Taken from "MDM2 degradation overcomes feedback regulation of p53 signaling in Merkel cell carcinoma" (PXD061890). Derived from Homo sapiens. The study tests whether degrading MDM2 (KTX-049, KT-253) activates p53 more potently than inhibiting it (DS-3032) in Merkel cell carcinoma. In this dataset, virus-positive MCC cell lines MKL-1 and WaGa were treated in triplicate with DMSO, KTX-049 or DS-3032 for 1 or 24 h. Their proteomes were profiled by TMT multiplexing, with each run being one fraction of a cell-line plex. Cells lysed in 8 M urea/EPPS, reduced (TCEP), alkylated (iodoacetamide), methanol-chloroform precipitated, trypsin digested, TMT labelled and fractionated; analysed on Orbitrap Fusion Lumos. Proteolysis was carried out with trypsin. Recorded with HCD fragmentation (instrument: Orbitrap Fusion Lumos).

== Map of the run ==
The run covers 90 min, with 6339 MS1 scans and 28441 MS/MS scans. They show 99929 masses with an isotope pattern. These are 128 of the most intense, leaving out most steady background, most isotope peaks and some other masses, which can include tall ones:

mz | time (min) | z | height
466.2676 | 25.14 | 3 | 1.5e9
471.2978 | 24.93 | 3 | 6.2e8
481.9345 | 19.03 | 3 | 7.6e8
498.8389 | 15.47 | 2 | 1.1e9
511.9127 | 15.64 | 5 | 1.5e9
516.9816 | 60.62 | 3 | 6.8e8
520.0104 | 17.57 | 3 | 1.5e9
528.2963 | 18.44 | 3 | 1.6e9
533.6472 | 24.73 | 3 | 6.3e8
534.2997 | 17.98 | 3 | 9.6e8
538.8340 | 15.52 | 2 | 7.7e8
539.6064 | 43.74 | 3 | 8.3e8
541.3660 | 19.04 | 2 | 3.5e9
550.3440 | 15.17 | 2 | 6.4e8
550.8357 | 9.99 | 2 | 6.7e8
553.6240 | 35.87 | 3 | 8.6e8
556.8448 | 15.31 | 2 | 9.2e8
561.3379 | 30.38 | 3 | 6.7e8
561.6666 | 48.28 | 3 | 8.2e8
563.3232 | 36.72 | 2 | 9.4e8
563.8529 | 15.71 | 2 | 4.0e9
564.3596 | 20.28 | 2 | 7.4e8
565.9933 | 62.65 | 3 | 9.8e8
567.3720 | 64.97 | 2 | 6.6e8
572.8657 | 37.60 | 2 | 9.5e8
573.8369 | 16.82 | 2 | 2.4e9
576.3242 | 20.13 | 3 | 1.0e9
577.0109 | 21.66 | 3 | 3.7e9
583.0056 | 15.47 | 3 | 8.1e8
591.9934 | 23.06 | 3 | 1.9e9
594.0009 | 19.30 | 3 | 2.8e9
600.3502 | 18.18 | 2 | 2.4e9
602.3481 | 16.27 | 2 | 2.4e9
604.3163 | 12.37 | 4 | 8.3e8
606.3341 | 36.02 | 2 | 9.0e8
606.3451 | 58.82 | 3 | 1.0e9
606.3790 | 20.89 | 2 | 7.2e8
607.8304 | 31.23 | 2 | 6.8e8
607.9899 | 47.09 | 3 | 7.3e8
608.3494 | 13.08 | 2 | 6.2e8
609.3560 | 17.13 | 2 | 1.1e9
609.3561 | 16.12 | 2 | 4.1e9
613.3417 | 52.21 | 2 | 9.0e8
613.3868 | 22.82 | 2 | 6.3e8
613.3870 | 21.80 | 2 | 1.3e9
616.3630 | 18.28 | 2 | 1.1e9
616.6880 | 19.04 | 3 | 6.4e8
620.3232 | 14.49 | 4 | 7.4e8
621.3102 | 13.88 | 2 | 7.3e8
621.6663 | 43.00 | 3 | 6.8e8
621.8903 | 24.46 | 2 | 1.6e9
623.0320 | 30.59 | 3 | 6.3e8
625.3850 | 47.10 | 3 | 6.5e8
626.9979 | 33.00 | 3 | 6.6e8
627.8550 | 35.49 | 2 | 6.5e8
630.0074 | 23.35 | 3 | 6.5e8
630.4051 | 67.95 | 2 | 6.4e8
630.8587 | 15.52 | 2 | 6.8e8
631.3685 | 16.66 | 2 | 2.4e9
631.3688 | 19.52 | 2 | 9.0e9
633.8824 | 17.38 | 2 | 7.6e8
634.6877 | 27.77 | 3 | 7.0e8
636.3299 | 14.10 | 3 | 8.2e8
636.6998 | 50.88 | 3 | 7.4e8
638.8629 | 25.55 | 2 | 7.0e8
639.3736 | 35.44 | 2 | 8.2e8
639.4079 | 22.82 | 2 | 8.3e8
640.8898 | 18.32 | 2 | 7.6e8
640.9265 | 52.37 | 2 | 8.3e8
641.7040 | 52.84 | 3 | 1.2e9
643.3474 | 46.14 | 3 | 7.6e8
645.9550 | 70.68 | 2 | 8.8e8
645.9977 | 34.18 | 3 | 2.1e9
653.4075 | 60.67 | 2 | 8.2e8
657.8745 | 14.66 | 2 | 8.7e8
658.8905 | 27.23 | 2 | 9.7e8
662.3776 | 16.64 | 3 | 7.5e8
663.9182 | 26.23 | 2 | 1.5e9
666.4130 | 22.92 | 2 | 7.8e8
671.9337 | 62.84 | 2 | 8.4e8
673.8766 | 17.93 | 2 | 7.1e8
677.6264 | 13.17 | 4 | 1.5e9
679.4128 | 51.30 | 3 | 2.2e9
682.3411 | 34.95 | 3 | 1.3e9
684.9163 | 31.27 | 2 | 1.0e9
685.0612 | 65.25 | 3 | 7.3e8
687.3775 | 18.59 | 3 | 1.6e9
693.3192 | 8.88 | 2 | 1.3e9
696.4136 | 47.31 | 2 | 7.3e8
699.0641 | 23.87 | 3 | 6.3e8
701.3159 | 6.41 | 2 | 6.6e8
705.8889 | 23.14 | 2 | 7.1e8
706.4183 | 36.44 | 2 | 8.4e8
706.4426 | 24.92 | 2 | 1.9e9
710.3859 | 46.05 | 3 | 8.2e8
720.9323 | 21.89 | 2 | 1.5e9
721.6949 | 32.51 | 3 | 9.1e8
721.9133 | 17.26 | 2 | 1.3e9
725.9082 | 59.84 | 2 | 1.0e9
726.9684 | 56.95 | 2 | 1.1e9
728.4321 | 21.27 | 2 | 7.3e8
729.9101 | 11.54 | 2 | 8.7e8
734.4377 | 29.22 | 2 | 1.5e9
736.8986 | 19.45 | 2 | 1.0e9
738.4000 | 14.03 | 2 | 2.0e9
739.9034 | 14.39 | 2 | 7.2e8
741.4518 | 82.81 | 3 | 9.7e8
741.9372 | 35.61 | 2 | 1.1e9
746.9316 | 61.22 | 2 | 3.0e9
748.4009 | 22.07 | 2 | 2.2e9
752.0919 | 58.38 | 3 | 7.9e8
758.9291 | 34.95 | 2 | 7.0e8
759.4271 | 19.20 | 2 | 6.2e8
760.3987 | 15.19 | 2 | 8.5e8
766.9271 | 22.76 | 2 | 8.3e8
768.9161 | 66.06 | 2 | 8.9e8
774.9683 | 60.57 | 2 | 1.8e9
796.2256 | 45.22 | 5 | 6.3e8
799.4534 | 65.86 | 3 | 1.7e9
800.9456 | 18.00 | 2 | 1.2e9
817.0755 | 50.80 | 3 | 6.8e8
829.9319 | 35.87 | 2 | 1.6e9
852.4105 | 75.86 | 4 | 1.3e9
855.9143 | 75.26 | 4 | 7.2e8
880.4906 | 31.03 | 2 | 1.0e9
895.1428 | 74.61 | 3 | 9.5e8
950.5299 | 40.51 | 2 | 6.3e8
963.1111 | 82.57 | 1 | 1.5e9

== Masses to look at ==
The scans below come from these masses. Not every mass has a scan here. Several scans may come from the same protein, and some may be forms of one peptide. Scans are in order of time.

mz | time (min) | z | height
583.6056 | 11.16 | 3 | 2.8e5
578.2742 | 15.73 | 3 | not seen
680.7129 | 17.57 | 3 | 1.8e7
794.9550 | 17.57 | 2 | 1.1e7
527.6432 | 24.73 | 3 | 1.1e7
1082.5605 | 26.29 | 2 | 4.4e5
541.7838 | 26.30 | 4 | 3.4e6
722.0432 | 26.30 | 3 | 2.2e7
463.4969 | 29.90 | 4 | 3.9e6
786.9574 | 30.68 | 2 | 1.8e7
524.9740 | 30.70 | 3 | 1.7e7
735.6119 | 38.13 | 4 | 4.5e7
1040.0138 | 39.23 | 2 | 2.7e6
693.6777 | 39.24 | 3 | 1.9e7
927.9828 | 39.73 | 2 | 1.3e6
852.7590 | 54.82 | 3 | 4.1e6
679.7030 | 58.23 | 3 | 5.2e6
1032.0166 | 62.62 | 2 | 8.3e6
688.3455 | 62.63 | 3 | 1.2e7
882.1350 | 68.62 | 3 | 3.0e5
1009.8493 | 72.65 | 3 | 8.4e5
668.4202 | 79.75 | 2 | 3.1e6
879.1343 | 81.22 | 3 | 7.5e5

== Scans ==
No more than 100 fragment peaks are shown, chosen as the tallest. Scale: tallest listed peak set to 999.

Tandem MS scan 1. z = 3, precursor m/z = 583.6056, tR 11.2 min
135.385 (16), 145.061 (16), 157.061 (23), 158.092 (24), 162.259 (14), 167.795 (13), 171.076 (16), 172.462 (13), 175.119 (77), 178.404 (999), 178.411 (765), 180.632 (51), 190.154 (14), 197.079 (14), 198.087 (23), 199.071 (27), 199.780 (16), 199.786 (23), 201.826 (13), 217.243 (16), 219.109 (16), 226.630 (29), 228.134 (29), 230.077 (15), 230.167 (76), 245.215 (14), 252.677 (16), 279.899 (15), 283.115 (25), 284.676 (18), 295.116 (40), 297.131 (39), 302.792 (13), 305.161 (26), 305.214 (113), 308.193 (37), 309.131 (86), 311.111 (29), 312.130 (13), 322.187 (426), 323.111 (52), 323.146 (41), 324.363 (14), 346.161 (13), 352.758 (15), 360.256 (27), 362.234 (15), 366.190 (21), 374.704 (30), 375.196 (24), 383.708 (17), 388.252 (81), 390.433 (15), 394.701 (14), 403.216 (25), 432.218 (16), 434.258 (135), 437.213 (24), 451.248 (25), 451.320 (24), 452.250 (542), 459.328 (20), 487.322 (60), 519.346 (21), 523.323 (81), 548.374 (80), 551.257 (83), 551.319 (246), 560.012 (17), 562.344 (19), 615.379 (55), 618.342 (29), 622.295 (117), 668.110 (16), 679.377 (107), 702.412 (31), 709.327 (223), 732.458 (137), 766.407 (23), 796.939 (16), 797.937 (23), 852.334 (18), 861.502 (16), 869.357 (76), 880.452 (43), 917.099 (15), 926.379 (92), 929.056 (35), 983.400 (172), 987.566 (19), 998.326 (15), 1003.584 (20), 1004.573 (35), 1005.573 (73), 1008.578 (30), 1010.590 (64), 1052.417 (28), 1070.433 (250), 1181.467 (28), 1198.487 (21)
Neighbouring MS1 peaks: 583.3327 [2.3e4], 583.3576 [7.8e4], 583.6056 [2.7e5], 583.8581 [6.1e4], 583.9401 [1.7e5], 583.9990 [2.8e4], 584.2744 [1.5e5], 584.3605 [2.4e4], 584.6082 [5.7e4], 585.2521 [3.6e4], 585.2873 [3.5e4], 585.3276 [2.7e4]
Top candidate: (tmtpro)-M(ox)VQSGGC(cam)SANDFR
Match confidence: near certain
From: Calcium-dependent secretion activator 2 (CADPS2, Q86UW7)
Peak identities: 175.119 y1; 322.187 y2; 437.213 y3; 219.109 y3 2+; 551.257 y4; 622.295 y5; 709.327 y6; 869.357 y7; 926.379 y8; 983.400 y9; 1070.433 y10; 1198.487 y11; 452.250 b1; 551.319 b2; 679.377 b3; 766.407 b4; 880.452 b6; 158.092 y1-NH3; 305.161 y2-NH3; 346.161 y6-H2O 2+; 852.334 y7-NH3; 1052.417 y10-H2O; 1181.467 y11-NH3; 487.322 b2-CH4SO; 615.379 b3-CH4SO; 702.412 b4-CH4SO; 523.323 a2; 145.061 SG internal; 228.134 VQ internal; 230.077 ND internal; 305.214 whole tag

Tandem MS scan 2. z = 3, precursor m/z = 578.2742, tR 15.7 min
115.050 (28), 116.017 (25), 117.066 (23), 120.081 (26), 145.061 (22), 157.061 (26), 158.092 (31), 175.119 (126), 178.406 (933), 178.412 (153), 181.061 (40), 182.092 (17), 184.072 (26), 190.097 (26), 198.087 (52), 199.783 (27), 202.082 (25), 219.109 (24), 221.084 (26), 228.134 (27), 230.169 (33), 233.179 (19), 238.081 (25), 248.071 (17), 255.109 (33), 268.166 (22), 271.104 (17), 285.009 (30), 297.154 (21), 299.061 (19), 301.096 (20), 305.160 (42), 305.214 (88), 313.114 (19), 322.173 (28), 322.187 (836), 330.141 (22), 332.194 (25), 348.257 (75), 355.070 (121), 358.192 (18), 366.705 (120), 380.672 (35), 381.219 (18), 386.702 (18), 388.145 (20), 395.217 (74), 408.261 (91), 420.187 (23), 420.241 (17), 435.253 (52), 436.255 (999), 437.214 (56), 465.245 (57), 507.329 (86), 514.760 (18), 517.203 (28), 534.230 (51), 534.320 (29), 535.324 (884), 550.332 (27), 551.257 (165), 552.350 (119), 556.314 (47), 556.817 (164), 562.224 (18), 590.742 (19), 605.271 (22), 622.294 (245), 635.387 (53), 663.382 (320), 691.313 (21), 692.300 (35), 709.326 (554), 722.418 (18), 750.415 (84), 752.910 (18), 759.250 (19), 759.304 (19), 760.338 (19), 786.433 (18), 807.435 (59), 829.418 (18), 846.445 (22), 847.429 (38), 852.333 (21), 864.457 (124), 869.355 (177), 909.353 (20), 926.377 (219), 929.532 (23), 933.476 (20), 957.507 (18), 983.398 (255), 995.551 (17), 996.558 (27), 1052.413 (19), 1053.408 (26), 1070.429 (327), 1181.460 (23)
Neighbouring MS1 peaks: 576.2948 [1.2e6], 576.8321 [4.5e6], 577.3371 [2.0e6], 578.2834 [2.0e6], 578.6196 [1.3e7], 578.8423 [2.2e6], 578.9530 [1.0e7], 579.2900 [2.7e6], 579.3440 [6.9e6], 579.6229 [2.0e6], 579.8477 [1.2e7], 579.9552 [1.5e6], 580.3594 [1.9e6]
Compared with scan 1, the neutral mass is about 15.99 Da lighter. Recurring here: scan 1's y3 2+, y4, y5, y6, y7, y8, y9 and y10. Moved by the same mass: scan 1's b1 to 436.255, b2 to 535.324, b3 to 663.382, b4 to 750.415, b6 to 864.457.
Top candidate: (tmtpro)-MVQSGGC(cam)SANDFR
Match confidence: near certain
From: Calcium-dependent secretion activator 2 (CADPS2, Q86UW7)
Peak identities: 175.119 y1; 322.187 y2; 437.214 y3; 219.109 y3 2+; 551.257 y4; 622.294 y5; 709.326 y6; 869.355 y7; 926.377 y8; 983.398 y9; 1070.429 y10; 436.255 b1; 535.324 b2; 663.382 b3; 750.415 b4; 807.435 b5; 864.457 b6; 158.092 y1-NH3; 305.160 y2-NH3; 420.187 y3-NH3; 534.230 y4-NH3; 605.271 y5-NH3; 691.313 y6-H2O; 692.300 y6-NH3; 852.333 y7-NH3; 909.353 y8-NH3; 1052.413 y10-H2O; 1053.408 y10-NH3; 1181.460 y11-NH3; 590.742 y11-H2O 2+; 846.445 b6-H2O; 847.429 b6-NH3; 408.261 a1; 507.329 a2; 635.387 a3; 722.418 a4; 115.050 GG internal; 117.066 SG-CO internal; 145.061 SG internal; 184.072 SGG-H2O internal; 202.082 SGG internal; 228.134 VQ internal; 248.071 C(cam)S internal; 330.141 QSGG internal; 388.145 SAND internal; 120.081 imm F; 305.214 whole tag

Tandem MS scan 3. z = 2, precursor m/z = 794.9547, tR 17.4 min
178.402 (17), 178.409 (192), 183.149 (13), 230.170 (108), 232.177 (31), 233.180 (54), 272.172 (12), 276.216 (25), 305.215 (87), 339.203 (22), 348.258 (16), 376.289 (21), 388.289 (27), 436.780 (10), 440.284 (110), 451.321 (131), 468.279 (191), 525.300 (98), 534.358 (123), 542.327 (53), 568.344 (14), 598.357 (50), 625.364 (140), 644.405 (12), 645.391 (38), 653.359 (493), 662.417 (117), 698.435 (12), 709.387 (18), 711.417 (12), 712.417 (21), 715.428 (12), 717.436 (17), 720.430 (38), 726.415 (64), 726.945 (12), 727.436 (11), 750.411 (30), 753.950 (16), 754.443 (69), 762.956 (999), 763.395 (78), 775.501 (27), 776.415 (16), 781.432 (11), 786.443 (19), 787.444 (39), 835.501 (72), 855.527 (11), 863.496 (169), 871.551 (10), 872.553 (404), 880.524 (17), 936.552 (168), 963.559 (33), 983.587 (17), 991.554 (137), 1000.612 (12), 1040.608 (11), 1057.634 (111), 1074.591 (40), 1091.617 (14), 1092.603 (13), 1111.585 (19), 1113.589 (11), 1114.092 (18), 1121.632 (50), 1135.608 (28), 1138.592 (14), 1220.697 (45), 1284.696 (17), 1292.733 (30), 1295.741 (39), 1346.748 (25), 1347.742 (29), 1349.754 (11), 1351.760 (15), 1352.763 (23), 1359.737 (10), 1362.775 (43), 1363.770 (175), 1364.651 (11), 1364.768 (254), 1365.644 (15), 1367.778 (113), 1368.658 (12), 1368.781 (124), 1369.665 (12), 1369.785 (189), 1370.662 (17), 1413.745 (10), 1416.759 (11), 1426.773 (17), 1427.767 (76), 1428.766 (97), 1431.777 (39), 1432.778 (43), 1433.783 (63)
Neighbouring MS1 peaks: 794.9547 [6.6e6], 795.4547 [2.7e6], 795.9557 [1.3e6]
Top candidate: (tmtpro)-YGQPIQM(ox)K(tmtpro)
Match confidence: near certain
From: Heat shock 70 kDa protein 4L (HSPA4L, O95757)
Peak identities: 451.321 y1; 598.357 y2; 726.415 y3; 936.552 y5; 1121.632 y7; 468.279 b1; 525.300 b2; 653.359 b3; 750.411 b4; 863.496 b5; 991.554 b6; 1138.592 b7; 534.358 y2-CH4SO; 662.417 y3-CH4SO; 709.387 y3-NH3; 775.501 y4-CH4SO; 872.553 y5-CH4SO; 1000.612 y6-CH4SO; 1057.634 y7-CH4SO; 1074.591 b7-CH4SO; 440.284 a1; 625.364 a3; 835.501 a5; 963.559 a6; 762.956 prec-CH4SO 2+; 786.443 prec-NH3 2+; 339.203 QPI internal; 305.215 whole tag

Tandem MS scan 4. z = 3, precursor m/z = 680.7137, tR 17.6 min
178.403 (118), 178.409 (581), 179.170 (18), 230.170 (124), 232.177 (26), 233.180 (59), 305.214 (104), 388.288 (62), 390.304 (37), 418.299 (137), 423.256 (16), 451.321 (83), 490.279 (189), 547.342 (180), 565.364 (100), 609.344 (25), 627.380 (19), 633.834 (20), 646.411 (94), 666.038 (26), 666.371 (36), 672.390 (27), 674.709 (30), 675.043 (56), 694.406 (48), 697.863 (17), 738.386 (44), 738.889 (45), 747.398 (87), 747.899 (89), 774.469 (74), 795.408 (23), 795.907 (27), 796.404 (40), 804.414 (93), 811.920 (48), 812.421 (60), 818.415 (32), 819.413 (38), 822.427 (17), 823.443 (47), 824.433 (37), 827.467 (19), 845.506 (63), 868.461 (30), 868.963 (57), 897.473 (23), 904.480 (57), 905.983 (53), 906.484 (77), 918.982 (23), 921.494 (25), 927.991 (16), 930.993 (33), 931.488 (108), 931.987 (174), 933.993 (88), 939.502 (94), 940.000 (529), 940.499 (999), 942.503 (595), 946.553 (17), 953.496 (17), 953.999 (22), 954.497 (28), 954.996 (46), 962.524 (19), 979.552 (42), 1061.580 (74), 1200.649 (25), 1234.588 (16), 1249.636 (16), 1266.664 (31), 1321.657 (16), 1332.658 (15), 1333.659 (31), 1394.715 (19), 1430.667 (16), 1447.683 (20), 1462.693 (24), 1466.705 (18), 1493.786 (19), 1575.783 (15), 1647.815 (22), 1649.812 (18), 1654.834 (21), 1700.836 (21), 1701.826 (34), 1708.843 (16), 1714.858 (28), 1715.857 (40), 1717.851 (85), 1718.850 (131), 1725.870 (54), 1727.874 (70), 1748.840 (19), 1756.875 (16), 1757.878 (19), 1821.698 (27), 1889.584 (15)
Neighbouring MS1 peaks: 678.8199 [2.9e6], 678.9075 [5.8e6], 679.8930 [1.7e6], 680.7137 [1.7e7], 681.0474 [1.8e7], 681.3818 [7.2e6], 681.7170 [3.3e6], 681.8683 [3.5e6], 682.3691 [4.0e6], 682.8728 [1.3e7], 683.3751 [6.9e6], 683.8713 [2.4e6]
Top candidate: (tmtpro)-LEVQATDREENK(tmtpro)
Match confidence: near certain
From: DNA topoisomerase 1 (TOP1, P11387)
Peak identities: 451.321 y1; 565.364 y2; 694.406 y3; 823.443 y4; 979.552 y5; 490.279 y5 2+; 1266.664 y8; 633.834 y8 2+; 1394.715 y9; 697.863 y9 2+; 1493.786 y10; 747.398 y10 2+; 811.920 y11 2+; 418.299 b1; 547.342 b2; 646.411 b3; 774.469 b4; 845.506 b5; 946.553 b6; 1061.580 b7; 609.344 b8 2+; 738.386 b10 2+; 795.408 b11 2+; 962.524 y5-NH3; 1249.636 y8-NH3; 738.889 y10-NH3 2+; 1200.649 b8-NH3; 390.304 a1; 674.709 prec-H2O 3+; 675.043 prec-NH3 3+; 305.214 whole tag; 747.899 y10 2+ 13C; 795.907 b11 2+ 13C; 796.404 b11 2+ 13C2; 812.421 y11 2+ 13C

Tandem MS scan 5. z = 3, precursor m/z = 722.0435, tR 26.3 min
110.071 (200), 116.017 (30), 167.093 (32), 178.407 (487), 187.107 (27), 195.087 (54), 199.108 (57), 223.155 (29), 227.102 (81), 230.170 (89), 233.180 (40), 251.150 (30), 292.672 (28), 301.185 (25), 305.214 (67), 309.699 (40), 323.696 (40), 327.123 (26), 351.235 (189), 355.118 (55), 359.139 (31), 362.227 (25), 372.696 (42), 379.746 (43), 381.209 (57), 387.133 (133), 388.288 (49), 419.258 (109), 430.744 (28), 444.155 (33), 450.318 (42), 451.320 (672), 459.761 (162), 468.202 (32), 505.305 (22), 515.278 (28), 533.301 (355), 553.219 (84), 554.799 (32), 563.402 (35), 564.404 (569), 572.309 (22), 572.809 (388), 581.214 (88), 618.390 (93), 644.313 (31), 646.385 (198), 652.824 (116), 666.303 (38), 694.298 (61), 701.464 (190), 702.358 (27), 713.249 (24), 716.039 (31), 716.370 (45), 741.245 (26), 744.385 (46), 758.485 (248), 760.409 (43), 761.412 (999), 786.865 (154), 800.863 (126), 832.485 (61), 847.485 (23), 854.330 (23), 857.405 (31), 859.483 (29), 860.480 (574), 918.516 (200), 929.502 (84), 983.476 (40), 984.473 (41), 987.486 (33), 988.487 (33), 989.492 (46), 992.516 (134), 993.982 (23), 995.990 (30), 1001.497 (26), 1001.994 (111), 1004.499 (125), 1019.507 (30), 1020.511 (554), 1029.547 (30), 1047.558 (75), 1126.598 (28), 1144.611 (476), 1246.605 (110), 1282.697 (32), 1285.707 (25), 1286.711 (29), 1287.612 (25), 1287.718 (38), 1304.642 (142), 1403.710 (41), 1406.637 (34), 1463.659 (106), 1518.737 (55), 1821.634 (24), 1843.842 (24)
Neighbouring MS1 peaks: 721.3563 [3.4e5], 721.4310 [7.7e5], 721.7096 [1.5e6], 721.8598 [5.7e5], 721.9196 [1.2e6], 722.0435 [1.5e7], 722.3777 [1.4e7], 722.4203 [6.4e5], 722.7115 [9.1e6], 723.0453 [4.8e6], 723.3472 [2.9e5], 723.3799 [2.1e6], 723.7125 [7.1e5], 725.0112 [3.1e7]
Top candidate: (tmtpro)-NNIDVC(cam)PEC(cam)GHLK(tmtpro)
Match confidence: near certain
From: Large ribosomal subunit protein bL32m (MRPL32, Q9BYC8)
Peak identities: 451.320 y1; 564.404 y2; 701.464 y3; 351.235 y3 2+; 758.485 y4; 379.746 y4 2+; 918.516 y5; 459.761 y5 2+; 1047.558 y6; 1144.611 y7; 572.809 y7 2+; 1304.642 y8; 652.824 y8 2+; 1403.710 y9; 702.358 y9 2+; 1518.737 y10; 419.258 b1; 533.301 b2; 646.385 b3; 761.412 b4; 860.480 b5; 1020.511 b6; 1246.605 b8; 1406.637 b9; 1463.659 b10; 800.863 b11 2+; 857.405 b12 2+; 1029.547 y6-H2O; 515.278 y6-H2O 2+; 1126.598 y7-H2O; 1287.612 y8-NH3; 644.313 y8-NH3 2+; 744.385 b4-NH3; 505.305 a2; 618.390 a3; 832.485 a5; 992.516 a6; 716.039 prec-H2O 3+; 716.370 prec-NH3 3+; 167.093 GH-CO internal; 195.087 GH internal; 199.108 PE-CO internal; 223.155 HL-CO internal; 227.102 PE internal; 251.150 HL internal; 355.118 C(cam)GH internal; 387.133 C(cam)PE internal; 444.155 PEC(cam)G internal; 468.202 C(cam)GHL internal; 581.214 PEC(cam)GH internal; 694.298 PEC(cam)GHL internal; 110.071 imm H; 305.214 whole tag

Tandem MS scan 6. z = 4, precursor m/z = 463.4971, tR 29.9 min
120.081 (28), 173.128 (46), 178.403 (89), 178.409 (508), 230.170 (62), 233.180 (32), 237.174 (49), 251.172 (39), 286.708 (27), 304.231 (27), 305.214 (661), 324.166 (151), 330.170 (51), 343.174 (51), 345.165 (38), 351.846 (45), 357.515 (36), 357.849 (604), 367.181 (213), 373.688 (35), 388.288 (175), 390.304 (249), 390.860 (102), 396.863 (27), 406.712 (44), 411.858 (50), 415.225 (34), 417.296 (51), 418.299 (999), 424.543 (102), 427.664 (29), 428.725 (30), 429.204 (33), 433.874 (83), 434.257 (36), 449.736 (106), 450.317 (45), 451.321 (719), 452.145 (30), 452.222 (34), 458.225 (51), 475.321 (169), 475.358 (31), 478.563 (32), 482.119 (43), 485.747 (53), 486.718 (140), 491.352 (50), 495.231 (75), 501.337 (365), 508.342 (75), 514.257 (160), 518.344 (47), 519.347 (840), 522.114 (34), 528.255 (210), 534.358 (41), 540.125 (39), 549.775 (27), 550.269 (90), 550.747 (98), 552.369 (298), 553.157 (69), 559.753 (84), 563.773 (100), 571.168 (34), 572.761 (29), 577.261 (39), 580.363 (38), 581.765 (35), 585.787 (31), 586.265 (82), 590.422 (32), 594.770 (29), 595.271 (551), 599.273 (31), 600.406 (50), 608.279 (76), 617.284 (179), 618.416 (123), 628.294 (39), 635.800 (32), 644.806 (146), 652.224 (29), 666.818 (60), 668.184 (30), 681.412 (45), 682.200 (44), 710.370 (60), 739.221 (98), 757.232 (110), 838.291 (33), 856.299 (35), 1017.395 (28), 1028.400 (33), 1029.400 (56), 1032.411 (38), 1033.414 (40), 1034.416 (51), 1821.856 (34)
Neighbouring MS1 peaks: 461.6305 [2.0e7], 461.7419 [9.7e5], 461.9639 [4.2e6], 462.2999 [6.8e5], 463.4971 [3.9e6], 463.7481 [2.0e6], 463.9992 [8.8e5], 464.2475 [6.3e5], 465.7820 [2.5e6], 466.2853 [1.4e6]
Top candidate: unidentified

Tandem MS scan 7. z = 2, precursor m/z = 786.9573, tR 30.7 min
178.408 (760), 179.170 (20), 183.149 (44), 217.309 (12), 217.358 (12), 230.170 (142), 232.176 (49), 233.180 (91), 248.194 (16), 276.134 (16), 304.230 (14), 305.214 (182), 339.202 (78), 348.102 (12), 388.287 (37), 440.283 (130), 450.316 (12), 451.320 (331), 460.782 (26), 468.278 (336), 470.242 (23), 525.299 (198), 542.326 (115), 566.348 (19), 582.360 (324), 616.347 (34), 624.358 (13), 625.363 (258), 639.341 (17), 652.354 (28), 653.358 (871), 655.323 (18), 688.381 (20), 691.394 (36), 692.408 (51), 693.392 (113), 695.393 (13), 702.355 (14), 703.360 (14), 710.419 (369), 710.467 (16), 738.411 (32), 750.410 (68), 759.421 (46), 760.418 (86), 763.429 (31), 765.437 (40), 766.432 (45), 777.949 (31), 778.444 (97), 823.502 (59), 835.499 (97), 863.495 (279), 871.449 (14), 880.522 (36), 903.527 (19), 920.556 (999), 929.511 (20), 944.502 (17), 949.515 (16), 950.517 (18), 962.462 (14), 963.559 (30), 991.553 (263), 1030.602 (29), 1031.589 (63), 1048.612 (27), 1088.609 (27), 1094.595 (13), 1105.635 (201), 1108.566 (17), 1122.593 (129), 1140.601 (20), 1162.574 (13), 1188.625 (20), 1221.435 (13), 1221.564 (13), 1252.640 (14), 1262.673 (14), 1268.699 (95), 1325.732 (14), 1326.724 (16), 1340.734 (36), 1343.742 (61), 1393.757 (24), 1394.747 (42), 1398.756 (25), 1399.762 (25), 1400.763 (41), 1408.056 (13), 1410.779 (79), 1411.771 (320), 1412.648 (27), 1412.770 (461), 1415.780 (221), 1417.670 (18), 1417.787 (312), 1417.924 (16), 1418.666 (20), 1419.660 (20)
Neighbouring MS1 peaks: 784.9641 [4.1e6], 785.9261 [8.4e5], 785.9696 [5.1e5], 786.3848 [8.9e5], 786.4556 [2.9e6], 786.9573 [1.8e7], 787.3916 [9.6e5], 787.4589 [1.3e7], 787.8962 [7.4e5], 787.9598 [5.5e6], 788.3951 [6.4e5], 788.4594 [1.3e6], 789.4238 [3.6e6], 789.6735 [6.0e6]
Relative to scan 3, the neutral mass is about 15.99 Da lighter. The peaks in common include that scan's b1, b2, b3, b4, b5, b6 and y1. Moved by the same mass: that scan's b7 to 1122.593, y2 to 582.360, y3 to 710.419, y5 to 920.556, y7 to 1105.635.
Top candidate: (tmtpro)-YGQPIQMK(tmtpro)
Match confidence: near certain
From: Heat shock 70 kDa protein 4L (HSPA4L, O95757)
Peak identities: 451.320 y1; 582.360 y2; 710.419 y3; 823.502 y4; 920.556 y5; 460.782 y5 2+; 1048.612 y6; 1105.635 y7; 468.278 b1; 525.299 b2; 653.358 b3; 750.410 b4; 863.495 b5; 991.553 b6; 1122.593 b7; 692.408 y3-H2O; 693.392 y3-NH3; 903.527 y5-NH3; 1031.589 y6-NH3; 1088.609 y7-NH3; 440.283 a1; 625.363 a3; 835.499 a5; 963.559 a6; 1094.595 a7; 777.949 prec-H2O 2+; 778.444 prec-NH3 2+; 339.202 QPI internal; 470.242 PIQM internal; 305.214 whole tag
Likely interfering peptide: (tmtpro)-YNGVFQEC(cam)C(cam)QAEDK(tmtpro), 3+, precursor 786.05. Ions: 566.348 y2; 639.341 b3; 695.393 y3; 738.411 b4; 766.432 y4

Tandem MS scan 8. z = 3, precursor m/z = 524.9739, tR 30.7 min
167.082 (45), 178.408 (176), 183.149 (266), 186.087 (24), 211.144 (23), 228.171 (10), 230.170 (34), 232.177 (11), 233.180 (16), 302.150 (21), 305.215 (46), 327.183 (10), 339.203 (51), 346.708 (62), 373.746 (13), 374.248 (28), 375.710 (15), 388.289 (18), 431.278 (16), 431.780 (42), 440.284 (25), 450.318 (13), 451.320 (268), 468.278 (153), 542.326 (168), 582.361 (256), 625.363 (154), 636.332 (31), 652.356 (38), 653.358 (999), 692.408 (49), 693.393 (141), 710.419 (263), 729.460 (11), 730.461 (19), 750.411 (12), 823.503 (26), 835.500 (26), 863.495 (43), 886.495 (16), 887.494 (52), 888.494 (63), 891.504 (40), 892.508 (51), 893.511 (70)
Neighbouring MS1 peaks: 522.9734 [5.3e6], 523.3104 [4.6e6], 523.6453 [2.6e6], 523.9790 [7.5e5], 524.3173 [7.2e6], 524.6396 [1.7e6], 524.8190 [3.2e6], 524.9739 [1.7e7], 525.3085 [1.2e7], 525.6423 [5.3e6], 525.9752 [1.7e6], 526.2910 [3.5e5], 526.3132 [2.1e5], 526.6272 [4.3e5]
Same neutral mass as scan 7, in a different charge state and at about the same time. The peaks in common include scan 7's b1, b3, b4, b5, y1, y2, y3 and y4.
Top candidate: (tmtpro)-YGQPIQMK(tmtpro)
Match confidence: near certain
From: Heat shock 70 kDa protein 4L (HSPA4L, O95757)
Peak identities: 451.320 y1; 582.361 y2; 710.419 y3; 823.503 y4; 468.278 b1; 653.358 b3; 750.411 b4; 863.495 b5; 692.408 y3-H2O; 693.393 y3-NH3; 636.332 b3-NH3; 440.284 a1; 625.363 a3; 835.500 a5; 183.149 PI-CO internal; 186.087 GQ internal; 211.144 PI internal; 339.203 QPI internal; 305.215 whole tag

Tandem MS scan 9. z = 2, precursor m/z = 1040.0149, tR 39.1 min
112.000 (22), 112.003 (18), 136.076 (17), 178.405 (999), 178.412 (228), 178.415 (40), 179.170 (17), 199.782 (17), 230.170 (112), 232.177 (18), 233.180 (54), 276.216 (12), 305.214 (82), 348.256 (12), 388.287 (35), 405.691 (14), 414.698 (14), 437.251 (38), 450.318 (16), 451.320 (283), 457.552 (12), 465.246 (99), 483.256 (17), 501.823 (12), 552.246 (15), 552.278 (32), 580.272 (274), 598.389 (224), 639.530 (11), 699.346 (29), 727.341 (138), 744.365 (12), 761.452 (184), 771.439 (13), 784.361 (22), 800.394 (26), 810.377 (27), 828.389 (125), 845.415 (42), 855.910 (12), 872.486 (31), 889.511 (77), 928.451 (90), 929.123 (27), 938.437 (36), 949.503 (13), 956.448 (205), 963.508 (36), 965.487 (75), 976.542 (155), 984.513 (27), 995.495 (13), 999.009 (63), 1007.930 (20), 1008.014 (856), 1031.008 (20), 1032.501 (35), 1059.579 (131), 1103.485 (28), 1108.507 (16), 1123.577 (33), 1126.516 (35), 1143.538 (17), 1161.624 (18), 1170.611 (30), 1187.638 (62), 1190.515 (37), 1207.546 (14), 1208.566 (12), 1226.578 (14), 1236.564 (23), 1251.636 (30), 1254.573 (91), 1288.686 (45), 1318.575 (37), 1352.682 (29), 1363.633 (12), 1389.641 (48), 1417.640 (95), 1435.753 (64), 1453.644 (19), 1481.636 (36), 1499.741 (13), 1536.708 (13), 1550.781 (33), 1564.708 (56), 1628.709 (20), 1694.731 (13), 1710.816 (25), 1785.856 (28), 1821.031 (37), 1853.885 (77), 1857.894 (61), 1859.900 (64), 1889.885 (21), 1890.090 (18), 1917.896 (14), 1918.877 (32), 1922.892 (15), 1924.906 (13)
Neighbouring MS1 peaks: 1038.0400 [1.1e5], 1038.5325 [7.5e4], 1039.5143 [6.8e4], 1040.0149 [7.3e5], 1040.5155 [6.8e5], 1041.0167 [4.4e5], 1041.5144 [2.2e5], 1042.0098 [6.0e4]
Top candidate: (tmtpro)-C(cam)DFTQM(ox)SQYFK(tmtpro)
Match confidence: near certain
From: DNA topoisomerase 1 (TOP1, P11387)
Peak identities: 451.320 y1; 598.389 y2; 761.452 y3; 889.511 y4; 976.542 y5; 1123.577 y6; 1251.636 y7; 1352.682 y8; 1499.741 y9; 465.246 b1; 580.272 b2; 727.341 b3; 828.389 b4; 956.448 b5; 1103.485 b6; 1190.515 b7; 1318.575 b8; 1481.636 b9; 1628.709 b10; 872.486 y4-NH3; 1059.579 y6-CH4SO; 1187.638 y7-CH4SO; 1288.686 y8-CH4SO; 1435.753 y9-CH4SO; 1550.781 y10-CH4SO; 810.377 b4-H2O; 938.437 b5-H2O; 1126.516 b7-CH4SO; 1254.573 b8-CH4SO; 1417.640 b9-CH4SO; 1564.708 b10-CH4SO; 437.251 a1; 552.278 a2; 699.346 a3; 800.394 a4; 928.451 a5; 1453.644 a9; 1008.014 prec-CH4SO 2+; 1031.008 prec-H2O 2+; 136.076 imm Y; 305.214 whole tag

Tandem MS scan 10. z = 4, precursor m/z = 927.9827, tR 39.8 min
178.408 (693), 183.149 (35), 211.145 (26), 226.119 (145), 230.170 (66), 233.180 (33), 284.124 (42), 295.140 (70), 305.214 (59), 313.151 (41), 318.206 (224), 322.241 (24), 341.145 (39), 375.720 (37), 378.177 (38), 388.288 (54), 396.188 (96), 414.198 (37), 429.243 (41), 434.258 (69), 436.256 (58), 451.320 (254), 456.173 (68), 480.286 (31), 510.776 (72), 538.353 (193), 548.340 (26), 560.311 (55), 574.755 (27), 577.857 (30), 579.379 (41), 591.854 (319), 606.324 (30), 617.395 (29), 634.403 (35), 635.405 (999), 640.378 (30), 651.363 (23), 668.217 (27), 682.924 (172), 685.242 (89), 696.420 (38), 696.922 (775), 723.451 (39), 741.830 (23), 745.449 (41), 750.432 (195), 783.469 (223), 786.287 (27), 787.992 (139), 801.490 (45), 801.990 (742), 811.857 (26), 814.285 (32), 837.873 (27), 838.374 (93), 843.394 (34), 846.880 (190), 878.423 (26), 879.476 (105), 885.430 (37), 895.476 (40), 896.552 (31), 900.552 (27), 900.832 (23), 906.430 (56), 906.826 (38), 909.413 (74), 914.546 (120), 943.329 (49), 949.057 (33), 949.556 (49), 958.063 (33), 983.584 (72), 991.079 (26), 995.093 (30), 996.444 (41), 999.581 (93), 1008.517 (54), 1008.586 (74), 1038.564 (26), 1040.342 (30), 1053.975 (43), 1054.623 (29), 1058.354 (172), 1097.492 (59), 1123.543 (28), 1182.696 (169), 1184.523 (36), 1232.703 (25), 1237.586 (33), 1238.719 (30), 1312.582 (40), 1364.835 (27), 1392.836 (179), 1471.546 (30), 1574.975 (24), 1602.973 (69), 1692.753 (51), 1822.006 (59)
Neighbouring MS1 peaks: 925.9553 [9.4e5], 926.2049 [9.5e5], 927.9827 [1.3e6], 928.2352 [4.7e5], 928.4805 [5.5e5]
Top candidate: (tmtpro)-EQSTK(tmtpro)PIPLPQSTPGEGDNDEEDPSK(tmtpro) selected as M+1
Match confidence: near certain
From: Rho guanine nucleotide exchange factor 12 (ARHGEF12, Q9NZN5)
Peak identities: 451.320 y1; 538.353 y2; 635.405 y3; 318.206 y3 2+; 750.432 y4; 375.720 y4 2+; 879.476 y5; 1008.517 y6; 1123.543 y7; 1237.586 y8; 1692.753 y13; 846.880 y13 2+; 434.258 b1; 1182.696 b5; 591.854 b5 2+; 640.378 b6 2+; 1392.836 b7; 696.922 b7 2+; 745.449 b8 2+; 1602.973 b9; 801.990 b9 2+; 914.546 b11 2+; 958.063 b12 2+; 1008.586 b13 2+; 617.395 y3-H2O; 837.873 y13-H2O 2+; 838.374 y13-NH3 2+; 996.444 y16-NH3 2+; 949.057 b12-H2O 2+; 949.556 b12-NH3 2+; 999.581 b13-H2O 2+; 1364.835 a7; 1574.975 a9; 183.149 PI-CO internal; 211.145 PI internal; 226.119 PQ internal; 284.124 PGE internal; 295.140 PQS-H2O internal; 313.151 PQS internal; 341.145 PGEG internal; 414.198 PQST internal; 436.256 PLPQ internal; 456.173 PGEGD internal; 305.214 whole tag

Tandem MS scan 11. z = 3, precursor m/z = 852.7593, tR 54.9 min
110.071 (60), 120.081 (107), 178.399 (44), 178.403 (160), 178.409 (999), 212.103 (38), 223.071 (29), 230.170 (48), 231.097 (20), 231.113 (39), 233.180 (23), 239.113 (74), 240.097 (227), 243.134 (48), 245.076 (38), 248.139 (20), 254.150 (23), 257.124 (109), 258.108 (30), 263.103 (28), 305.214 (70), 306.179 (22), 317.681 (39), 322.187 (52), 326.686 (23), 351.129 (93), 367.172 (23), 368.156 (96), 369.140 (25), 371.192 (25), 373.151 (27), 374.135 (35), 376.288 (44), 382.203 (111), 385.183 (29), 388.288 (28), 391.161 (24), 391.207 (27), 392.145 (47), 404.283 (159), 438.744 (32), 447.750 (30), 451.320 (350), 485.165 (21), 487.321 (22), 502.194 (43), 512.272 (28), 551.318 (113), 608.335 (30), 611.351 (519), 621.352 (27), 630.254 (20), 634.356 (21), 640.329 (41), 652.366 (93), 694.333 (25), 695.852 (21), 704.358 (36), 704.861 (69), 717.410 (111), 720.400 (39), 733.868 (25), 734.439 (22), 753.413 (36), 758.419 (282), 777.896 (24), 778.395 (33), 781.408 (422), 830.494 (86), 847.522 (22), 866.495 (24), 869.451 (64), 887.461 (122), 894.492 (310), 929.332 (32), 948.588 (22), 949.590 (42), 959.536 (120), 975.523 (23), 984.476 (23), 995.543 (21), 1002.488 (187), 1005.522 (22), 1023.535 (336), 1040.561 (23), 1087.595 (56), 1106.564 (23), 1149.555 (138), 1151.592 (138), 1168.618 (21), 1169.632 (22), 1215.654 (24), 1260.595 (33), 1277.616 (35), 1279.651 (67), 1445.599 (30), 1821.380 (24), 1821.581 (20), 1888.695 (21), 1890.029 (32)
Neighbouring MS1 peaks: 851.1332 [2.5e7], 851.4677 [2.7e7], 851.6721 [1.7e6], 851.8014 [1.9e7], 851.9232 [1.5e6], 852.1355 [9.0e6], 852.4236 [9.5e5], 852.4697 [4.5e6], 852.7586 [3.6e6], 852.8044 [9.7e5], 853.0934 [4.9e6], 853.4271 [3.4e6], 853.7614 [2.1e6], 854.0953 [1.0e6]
Top candidate: (tmtpro)-VM(ox)TELEQQQFDEFC(cam)K(tmtpro)
Match confidence: near certain
From: Small vasohibin-binding protein (SVBP, Q8N300)
Peak identities: 451.320 y1; 611.351 y2; 306.179 y2 2+; 758.419 y3; 887.461 y4; 1002.488 y5; 1149.555 y6; 1277.616 y7; 404.283 b1; 551.318 b2; 652.366 b3; 781.408 b4; 894.492 b5; 1023.535 b6; 1151.592 b7; 1279.651 b8; 869.451 y4-H2O; 984.476 y5-H2O; 1260.595 y7-NH3; 694.333 y8-H2O 2+; 487.321 b2-CH4SO; 634.356 b3-H2O; 717.410 b4-CH4SO; 830.494 b5-CH4SO; 959.536 b6-CH4SO; 1005.522 b6-H2O; 1087.595 b7-CH4SO; 1215.654 b8-CH4SO; 376.288 a1; 753.413 a4; 866.495 a5; 995.543 a6; 231.097 TE internal; 240.097 EQ-H2O internal; 243.134 EL internal; 245.076 DE internal; 257.124 QQ internal; 258.108 EQ internal; 263.103 FD internal; 371.192 LEQ internal; 374.135 FDE-H2O internal; 385.183 QQQ internal; 391.161 QFD internal; 392.145 FDE internal; 120.081 imm F; 305.214 whole tag

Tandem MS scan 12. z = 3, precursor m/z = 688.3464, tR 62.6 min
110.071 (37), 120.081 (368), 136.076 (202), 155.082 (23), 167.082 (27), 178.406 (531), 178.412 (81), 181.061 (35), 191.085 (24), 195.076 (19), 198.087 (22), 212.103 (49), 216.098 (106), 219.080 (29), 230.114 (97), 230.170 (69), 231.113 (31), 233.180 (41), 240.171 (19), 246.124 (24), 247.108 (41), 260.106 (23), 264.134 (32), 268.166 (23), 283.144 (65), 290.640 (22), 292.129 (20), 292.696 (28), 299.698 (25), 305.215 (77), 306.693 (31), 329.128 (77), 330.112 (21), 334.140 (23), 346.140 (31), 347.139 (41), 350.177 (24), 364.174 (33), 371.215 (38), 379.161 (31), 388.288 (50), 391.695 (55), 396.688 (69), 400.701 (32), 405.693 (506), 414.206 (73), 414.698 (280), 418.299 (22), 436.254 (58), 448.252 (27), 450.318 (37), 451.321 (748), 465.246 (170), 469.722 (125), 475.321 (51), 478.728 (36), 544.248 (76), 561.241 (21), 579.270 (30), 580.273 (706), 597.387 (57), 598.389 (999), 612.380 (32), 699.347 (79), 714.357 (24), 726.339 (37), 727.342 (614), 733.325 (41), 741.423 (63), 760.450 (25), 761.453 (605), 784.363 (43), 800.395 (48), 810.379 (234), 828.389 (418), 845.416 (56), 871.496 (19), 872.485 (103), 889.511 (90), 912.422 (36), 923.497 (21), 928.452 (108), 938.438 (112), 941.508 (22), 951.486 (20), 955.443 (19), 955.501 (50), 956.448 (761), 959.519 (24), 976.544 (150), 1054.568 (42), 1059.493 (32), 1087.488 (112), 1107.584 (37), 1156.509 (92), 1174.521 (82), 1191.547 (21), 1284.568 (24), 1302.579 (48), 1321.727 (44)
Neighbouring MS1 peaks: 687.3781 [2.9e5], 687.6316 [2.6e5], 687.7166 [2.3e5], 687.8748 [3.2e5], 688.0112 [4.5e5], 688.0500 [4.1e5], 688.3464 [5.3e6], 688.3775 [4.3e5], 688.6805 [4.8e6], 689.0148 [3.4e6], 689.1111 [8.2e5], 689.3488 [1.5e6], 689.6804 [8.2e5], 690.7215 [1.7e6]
Compared with scan 9, the neutral mass is about 16.00 Da lighter. Shared peaks include that scan's b3, b4, b5, y1, y2, y3, y4 and y5. Moved by the same mass: that scan's b6 to 1087.488, b7 to 1174.521, b8 to 1302.579, y6 to 1107.584.
Top candidate: (tmtpro)-C(cam)DFTQMSQYFK(tmtpro)
Match confidence: near certain
From: DNA topoisomerase 1 (TOP1, P11387)
Peak identities: 451.321 y1; 598.389 y2; 299.698 y2 2+; 761.453 y3; 889.511 y4; 976.544 y5; 1107.584 y6; 465.246 b1; 580.273 b2; 727.342 b3; 828.389 b4; 956.448 b5; 1087.488 b6; 1174.521 b7; 1302.579 b8; 871.496 y4-H2O; 872.485 y4-NH3; 959.519 y5-NH3; 810.379 b4-H2O; 938.438 b5-H2O; 1156.509 b7-H2O; 1284.568 b8-H2O; 699.347 a3; 800.395 a4; 928.452 a5; 1059.493 a6; 191.085 MS-CO internal; 198.087 SQ-H2O internal; 212.103 TQ-H2O internal; 216.098 SQ internal; 219.080 MS internal; 230.114 TQ internal; 260.106 QM internal; 264.134 QY-CO internal; 292.129 QY internal; 329.128 QMS-H2O internal; 347.139 QMS internal; 379.161 SQY internal; 120.081 imm F; 136.076 imm Y; 305.215 whole tag

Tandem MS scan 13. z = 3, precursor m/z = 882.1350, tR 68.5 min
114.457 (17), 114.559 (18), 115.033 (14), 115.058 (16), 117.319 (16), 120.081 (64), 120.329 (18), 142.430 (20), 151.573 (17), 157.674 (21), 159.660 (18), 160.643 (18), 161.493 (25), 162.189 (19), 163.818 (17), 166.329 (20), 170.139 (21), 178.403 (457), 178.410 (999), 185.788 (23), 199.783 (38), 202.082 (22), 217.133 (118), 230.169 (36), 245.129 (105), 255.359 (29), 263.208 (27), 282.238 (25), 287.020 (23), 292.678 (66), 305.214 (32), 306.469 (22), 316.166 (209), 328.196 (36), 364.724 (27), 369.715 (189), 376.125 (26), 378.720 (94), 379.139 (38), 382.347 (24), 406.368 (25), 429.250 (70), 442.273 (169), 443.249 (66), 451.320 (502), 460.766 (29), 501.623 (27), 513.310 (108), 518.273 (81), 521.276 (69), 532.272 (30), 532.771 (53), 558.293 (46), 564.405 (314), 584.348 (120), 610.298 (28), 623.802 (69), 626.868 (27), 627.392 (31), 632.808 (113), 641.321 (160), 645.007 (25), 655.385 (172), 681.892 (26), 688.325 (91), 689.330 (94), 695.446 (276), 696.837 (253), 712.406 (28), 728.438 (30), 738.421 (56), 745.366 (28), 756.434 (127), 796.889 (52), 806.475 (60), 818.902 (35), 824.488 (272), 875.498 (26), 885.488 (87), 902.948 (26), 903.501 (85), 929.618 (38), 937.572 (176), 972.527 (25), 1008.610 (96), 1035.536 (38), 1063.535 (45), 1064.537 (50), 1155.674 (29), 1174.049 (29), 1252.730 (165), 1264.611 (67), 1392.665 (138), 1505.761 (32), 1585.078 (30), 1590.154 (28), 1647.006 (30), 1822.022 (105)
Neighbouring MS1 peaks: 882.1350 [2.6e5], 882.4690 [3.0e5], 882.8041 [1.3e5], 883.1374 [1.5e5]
Top candidate: (tmtpro)-HAAATFC(cam)SNQPFALEMIK(tmtpro)
Match confidence: near certain
From: Rho guanine nucleotide exchange factor 12 (ARHGEF12, Q9NZN5)
Peak identities: 451.320 y1; 564.405 y2; 695.446 y3; 824.488 y4; 937.572 y5; 1008.610 y6; 1155.674 y7; 1252.730 y8; 626.868 y8 2+; 442.273 b1; 513.310 b2; 584.348 b3; 292.678 b3 2+; 655.385 b4; 328.196 b4 2+; 756.434 b5; 378.720 b5 2+; 903.501 b6; 1063.535 b7; 532.272 b7 2+; 1264.611 b9; 632.808 b9 2+; 1392.665 b10; 696.837 b10 2+; 745.366 b11 2+; 818.902 b12 2+; 806.475 y4-H2O; 681.892 y9-H2O 2+; 738.421 b5-H2O; 369.715 b5-H2O 2+; 885.488 b6-H2O; 443.249 b6-H2O 2+; 623.802 b9-H2O 2+; 688.325 b10-NH3 2+; 627.392 a4; 728.438 a5; 1035.536 a7; 202.082 SN internal; 217.133 PF-CO internal; 245.129 PF internal; 316.166 PFA internal; 429.250 PFAL internal; 558.293 PFALE internal; 689.330 PFALEM internal; 120.081 imm F; 305.214 whole tag; 1064.537 b7 13C

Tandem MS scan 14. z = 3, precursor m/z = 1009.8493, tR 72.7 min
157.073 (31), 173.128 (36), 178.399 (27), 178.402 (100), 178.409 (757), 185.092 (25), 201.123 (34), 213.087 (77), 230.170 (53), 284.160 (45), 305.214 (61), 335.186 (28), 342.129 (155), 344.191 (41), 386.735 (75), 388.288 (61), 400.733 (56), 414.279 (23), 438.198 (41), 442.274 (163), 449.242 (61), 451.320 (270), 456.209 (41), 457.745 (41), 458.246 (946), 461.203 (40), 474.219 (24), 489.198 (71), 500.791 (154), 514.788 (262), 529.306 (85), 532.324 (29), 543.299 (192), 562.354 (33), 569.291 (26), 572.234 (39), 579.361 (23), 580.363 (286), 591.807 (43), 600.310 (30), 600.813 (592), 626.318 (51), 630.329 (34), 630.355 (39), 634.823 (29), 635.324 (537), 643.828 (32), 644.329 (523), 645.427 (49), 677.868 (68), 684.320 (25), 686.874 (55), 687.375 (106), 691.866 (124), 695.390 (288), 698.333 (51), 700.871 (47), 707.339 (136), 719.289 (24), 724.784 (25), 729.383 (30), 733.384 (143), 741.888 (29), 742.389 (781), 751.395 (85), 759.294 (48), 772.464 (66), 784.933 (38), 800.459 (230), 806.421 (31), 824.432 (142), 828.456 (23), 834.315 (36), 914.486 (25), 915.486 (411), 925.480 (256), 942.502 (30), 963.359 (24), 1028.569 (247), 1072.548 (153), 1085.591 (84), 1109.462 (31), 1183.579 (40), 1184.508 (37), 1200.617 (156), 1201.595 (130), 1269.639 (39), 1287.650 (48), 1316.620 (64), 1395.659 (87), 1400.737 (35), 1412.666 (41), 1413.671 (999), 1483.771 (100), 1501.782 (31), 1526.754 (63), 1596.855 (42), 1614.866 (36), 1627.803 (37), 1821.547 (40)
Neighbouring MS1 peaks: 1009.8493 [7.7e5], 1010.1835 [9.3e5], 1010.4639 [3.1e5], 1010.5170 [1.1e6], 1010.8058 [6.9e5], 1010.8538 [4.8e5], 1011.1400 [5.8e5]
Top candidate: (tmtpro)-HSTGIDIGDSLTIPDEFTEDEK(tmtpro)
Match confidence: near certain
From: Mitochondrial adenyl nucleotide antiporter SLC25A24 (SLC25A24, Q6NUK1)
Peak identities: 451.320 y1; 580.363 y2; 695.390 y3; 824.432 y4; 925.480 y5; 1072.548 y6; 1201.595 y7; 1316.620 y8; 1413.671 y9; 707.339 y9 2+; 1526.754 y10; 1627.803 y11; 442.274 b1; 529.306 b2; 630.355 b3; 687.375 b4; 344.191 b4 2+; 800.459 b5; 400.733 b5 2+; 915.486 b6; 458.246 b6 2+; 1028.569 b7; 514.788 b7 2+; 1085.591 b8; 543.299 b8 2+; 1200.617 b9; 600.813 b9 2+; 1287.650 b10; 644.329 b10 2+; 1400.737 b11; 700.871 b11 2+; 1501.782 b12; 751.395 b12 2+; 1614.866 b13; 562.354 y2-H2O; 806.421 y4-H2O; 1183.579 y7-H2O; 1395.659 y9-H2O; 698.333 y9-H2O 2+; 335.186 b4-H2O 2+; 449.242 b6-H2O 2+; 591.807 b9-H2O 2+; 1269.639 b10-H2O; 635.324 b10-H2O 2+; 691.866 b11-H2O 2+; 1483.771 b12-H2O; 742.389 b12-H2O 2+; 1596.855 b13-H2O; 414.279 a1; 772.464 a5; 173.128 SL-CO internal; 185.092 PD-CO internal; 201.123 SL internal; 213.087 PD internal; 342.129 PDE internal; 489.198 PDEF internal; 719.289 PDEFTE internal; 305.214 whole tag

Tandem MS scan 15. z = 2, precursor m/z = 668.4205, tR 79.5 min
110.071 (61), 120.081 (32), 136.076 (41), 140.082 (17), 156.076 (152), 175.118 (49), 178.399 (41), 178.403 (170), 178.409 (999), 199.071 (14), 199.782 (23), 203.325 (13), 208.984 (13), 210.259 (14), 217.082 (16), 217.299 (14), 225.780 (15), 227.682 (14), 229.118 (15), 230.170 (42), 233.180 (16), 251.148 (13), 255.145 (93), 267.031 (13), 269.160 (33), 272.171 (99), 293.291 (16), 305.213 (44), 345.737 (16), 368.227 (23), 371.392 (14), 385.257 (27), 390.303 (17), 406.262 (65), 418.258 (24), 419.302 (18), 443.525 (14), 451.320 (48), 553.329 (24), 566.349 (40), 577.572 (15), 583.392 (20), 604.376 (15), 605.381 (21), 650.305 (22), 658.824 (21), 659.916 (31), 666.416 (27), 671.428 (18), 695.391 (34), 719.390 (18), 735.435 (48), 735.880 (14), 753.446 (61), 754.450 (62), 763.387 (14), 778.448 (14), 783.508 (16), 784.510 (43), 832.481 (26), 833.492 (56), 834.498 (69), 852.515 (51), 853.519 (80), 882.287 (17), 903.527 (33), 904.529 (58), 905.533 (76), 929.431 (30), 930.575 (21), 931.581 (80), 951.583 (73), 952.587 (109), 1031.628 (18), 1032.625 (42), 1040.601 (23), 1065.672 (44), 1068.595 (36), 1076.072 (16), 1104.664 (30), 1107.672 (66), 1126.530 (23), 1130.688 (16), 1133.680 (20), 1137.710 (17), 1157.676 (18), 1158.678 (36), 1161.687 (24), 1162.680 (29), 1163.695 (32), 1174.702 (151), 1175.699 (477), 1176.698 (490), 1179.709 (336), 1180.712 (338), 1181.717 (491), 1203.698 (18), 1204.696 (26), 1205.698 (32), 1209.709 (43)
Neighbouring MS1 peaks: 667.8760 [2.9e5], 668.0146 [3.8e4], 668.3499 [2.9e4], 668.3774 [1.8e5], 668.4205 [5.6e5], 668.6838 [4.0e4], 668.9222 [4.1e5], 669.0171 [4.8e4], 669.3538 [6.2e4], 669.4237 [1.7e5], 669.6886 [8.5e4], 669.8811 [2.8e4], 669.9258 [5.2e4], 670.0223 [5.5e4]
Top candidate: (tmtpro)-TFLSVVLPR
Match confidence: very likely
From: Isoform 2 of Bromodomain-containing protein 1 (BRD1, O95696-2)
Peak identities: 175.118 y1; 272.171 y2; 385.257 y3; 583.392 y5; 783.508 y7; 930.575 y8; 406.262 b1; 553.329 b2; 666.416 b3; 753.446 b4; 852.515 b5; 951.583 b6; 255.145 y2-NH3; 368.227 y3-NH3; 735.435 b4-H2O; 834.498 b5-H2O; 120.081 imm F; 305.213 whole tag

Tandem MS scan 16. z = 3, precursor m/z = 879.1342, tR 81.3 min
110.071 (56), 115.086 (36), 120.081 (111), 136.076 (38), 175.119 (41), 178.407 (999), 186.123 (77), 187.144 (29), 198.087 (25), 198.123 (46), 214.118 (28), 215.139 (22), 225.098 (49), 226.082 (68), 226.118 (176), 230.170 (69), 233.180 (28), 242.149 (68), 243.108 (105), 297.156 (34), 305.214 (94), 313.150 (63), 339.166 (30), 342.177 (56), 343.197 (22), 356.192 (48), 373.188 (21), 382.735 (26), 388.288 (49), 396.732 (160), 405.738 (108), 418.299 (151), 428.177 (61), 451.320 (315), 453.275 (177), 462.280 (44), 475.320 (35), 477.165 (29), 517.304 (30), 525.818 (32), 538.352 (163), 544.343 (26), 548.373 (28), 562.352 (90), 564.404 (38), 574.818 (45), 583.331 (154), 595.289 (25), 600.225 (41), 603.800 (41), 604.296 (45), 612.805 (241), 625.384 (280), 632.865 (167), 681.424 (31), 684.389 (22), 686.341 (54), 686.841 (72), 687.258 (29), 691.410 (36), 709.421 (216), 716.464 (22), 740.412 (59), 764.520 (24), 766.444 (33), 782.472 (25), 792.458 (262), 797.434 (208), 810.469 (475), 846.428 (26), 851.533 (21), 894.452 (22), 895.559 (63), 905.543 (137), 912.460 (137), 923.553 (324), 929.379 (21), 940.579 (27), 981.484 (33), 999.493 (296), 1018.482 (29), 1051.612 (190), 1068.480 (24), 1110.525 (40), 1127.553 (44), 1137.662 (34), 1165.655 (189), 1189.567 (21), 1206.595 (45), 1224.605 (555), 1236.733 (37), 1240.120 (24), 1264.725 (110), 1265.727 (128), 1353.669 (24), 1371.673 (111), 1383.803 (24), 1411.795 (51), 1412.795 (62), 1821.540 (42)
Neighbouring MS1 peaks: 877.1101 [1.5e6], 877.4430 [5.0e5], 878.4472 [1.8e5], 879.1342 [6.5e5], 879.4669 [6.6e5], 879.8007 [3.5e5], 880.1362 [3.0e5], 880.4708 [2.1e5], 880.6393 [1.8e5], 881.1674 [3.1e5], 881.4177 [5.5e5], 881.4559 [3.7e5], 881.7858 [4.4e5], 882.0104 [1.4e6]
Top candidate: (tmtpro)-IGSFTIQNVFPQSDGDSSK(tmtpro)
Match confidence: near certain
From: Heat shock 70 kDa protein 4L (HSPA4L, O95757)
Peak identities: 451.320 y1; 538.352 y2; 625.384 y3; 740.412 y4; 797.434 y5; 912.460 y6; 999.493 y7; 1127.553 y8; 1224.605 y9; 612.805 y9 2+; 1371.673 y10; 686.341 y10 2+; 418.299 b1; 475.320 b2; 562.352 b3; 709.421 b4; 810.469 b5; 923.553 b6; 1051.612 b7; 1165.655 b8; 1264.725 b9; 1411.795 b10; 894.452 y6-H2O; 981.484 y7-H2O; 1110.525 y8-NH3; 1206.595 y9-H2O; 603.800 y9-H2O 2+; 604.296 y9-NH3 2+; 1353.669 y10-H2O; 544.343 b3-H2O; 691.410 b4-H2O; 792.458 b5-H2O; 905.543 b6-H2O; 681.424 a4; 782.472 a5; 895.559 a6; 1137.662 a8; 1236.733 a9; 1383.803 a10; 186.123 NV-CO internal; 187.144 TI-CO internal; 198.123 PQ-CO internal; 214.118 NV internal; 215.139 TI internal; 226.118 PQ internal; 242.149 IQ internal; 243.108 QN internal; 313.150 PQS internal; 342.177 QNV internal; 343.197 TIQ internal; 356.192 IQN internal; 373.188 FPQ internal; 428.177 PQSD internal; 600.225 PQSDGD internal; 120.081 imm F; 305.214 whole tag; 686.841 y10 2+ 13C; 1265.727 b9 13C; 1412.795 b10 13C

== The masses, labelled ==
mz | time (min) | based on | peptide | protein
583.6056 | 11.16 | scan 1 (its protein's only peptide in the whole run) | (tmtpro)-M(ox)VQSGGC(cam)SANDFR | CADPS2 (rests on one peptide)
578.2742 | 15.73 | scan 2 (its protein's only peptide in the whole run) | (tmtpro)-MVQSGGC(cam)SANDFR | CADPS2 (rests on one peptide)
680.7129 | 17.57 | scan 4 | (tmtpro)-LEVQATDREENK(tmtpro) | TOP1
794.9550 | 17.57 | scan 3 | (tmtpro)-YGQPIQM(ox)K(tmtpro) | HSPA4L
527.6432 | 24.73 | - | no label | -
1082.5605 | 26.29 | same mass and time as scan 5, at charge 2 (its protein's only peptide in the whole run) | (tmtpro)-NNIDVC(cam)PEC(cam)GHLK(tmtpro) | MRPL32 (rests on one peptide)
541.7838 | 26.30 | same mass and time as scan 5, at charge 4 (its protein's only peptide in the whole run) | (tmtpro)-NNIDVC(cam)PEC(cam)GHLK(tmtpro) | MRPL32 (rests on one peptide)
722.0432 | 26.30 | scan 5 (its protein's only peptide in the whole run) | (tmtpro)-NNIDVC(cam)PEC(cam)GHLK(tmtpro) | MRPL32 (rests on one peptide)
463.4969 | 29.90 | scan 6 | no label | -
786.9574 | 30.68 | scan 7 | (tmtpro)-YGQPIQMK(tmtpro) | HSPA4L
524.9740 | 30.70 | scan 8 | (tmtpro)-YGQPIQMK(tmtpro) | HSPA4L
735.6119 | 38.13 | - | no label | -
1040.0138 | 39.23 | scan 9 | (tmtpro)-C(cam)DFTQM(ox)SQYFK(tmtpro) | TOP1
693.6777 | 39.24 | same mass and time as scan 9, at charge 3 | (tmtpro)-C(cam)DFTQM(ox)SQYFK(tmtpro) | TOP1
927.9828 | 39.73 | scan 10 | (tmtpro)-EQSTK(tmtpro)PIPLPQSTPGEGDNDEEDPSK(tmtpro) selected as M+1 | ARHGEF12
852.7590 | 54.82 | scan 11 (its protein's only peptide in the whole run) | (tmtpro)-VM(ox)TELEQQQFDEFC(cam)K(tmtpro) | SVBP (rests on one peptide)
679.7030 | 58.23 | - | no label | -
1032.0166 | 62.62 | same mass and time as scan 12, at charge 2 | (tmtpro)-C(cam)DFTQMSQYFK(tmtpro) | TOP1
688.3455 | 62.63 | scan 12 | (tmtpro)-C(cam)DFTQMSQYFK(tmtpro) | TOP1
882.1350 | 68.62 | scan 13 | (tmtpro)-HAAATFC(cam)SNQPFALEMIK(tmtpro) | ARHGEF12
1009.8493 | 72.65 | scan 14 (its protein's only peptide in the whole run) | (tmtpro)-HSTGIDIGDSLTIPDEFTEDEK(tmtpro) | SLC25A24 (rests on one peptide)
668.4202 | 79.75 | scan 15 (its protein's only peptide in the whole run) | (tmtpro)-TFLSVVLPR | BRD1 (rests on one peptide)
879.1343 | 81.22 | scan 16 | (tmtpro)-IGSFTIQNVFPQSDGDSSK(tmtpro) | HSPA4L

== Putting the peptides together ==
- Scans 3, 7, 8 and 16: 2 peptides of Heat shock 70 kDa protein 4L (HSPA4L, O95757). These scans cover residues 459-477 and 684-691 of its 839 residues.
- Scans 4, 9 and 12: 2 peptides of DNA topoisomerase 1 (TOP1, P11387). These scans cover residues 300-310 and 701-712 of its 765 residues.
- Scans 10 and 13: 2 peptides of Rho guanine nucleotide exchange factor 12 (ARHGEF12, Q9NZN5). These scans cover residues 882-899 and 1136-1161 of its 1544 residues.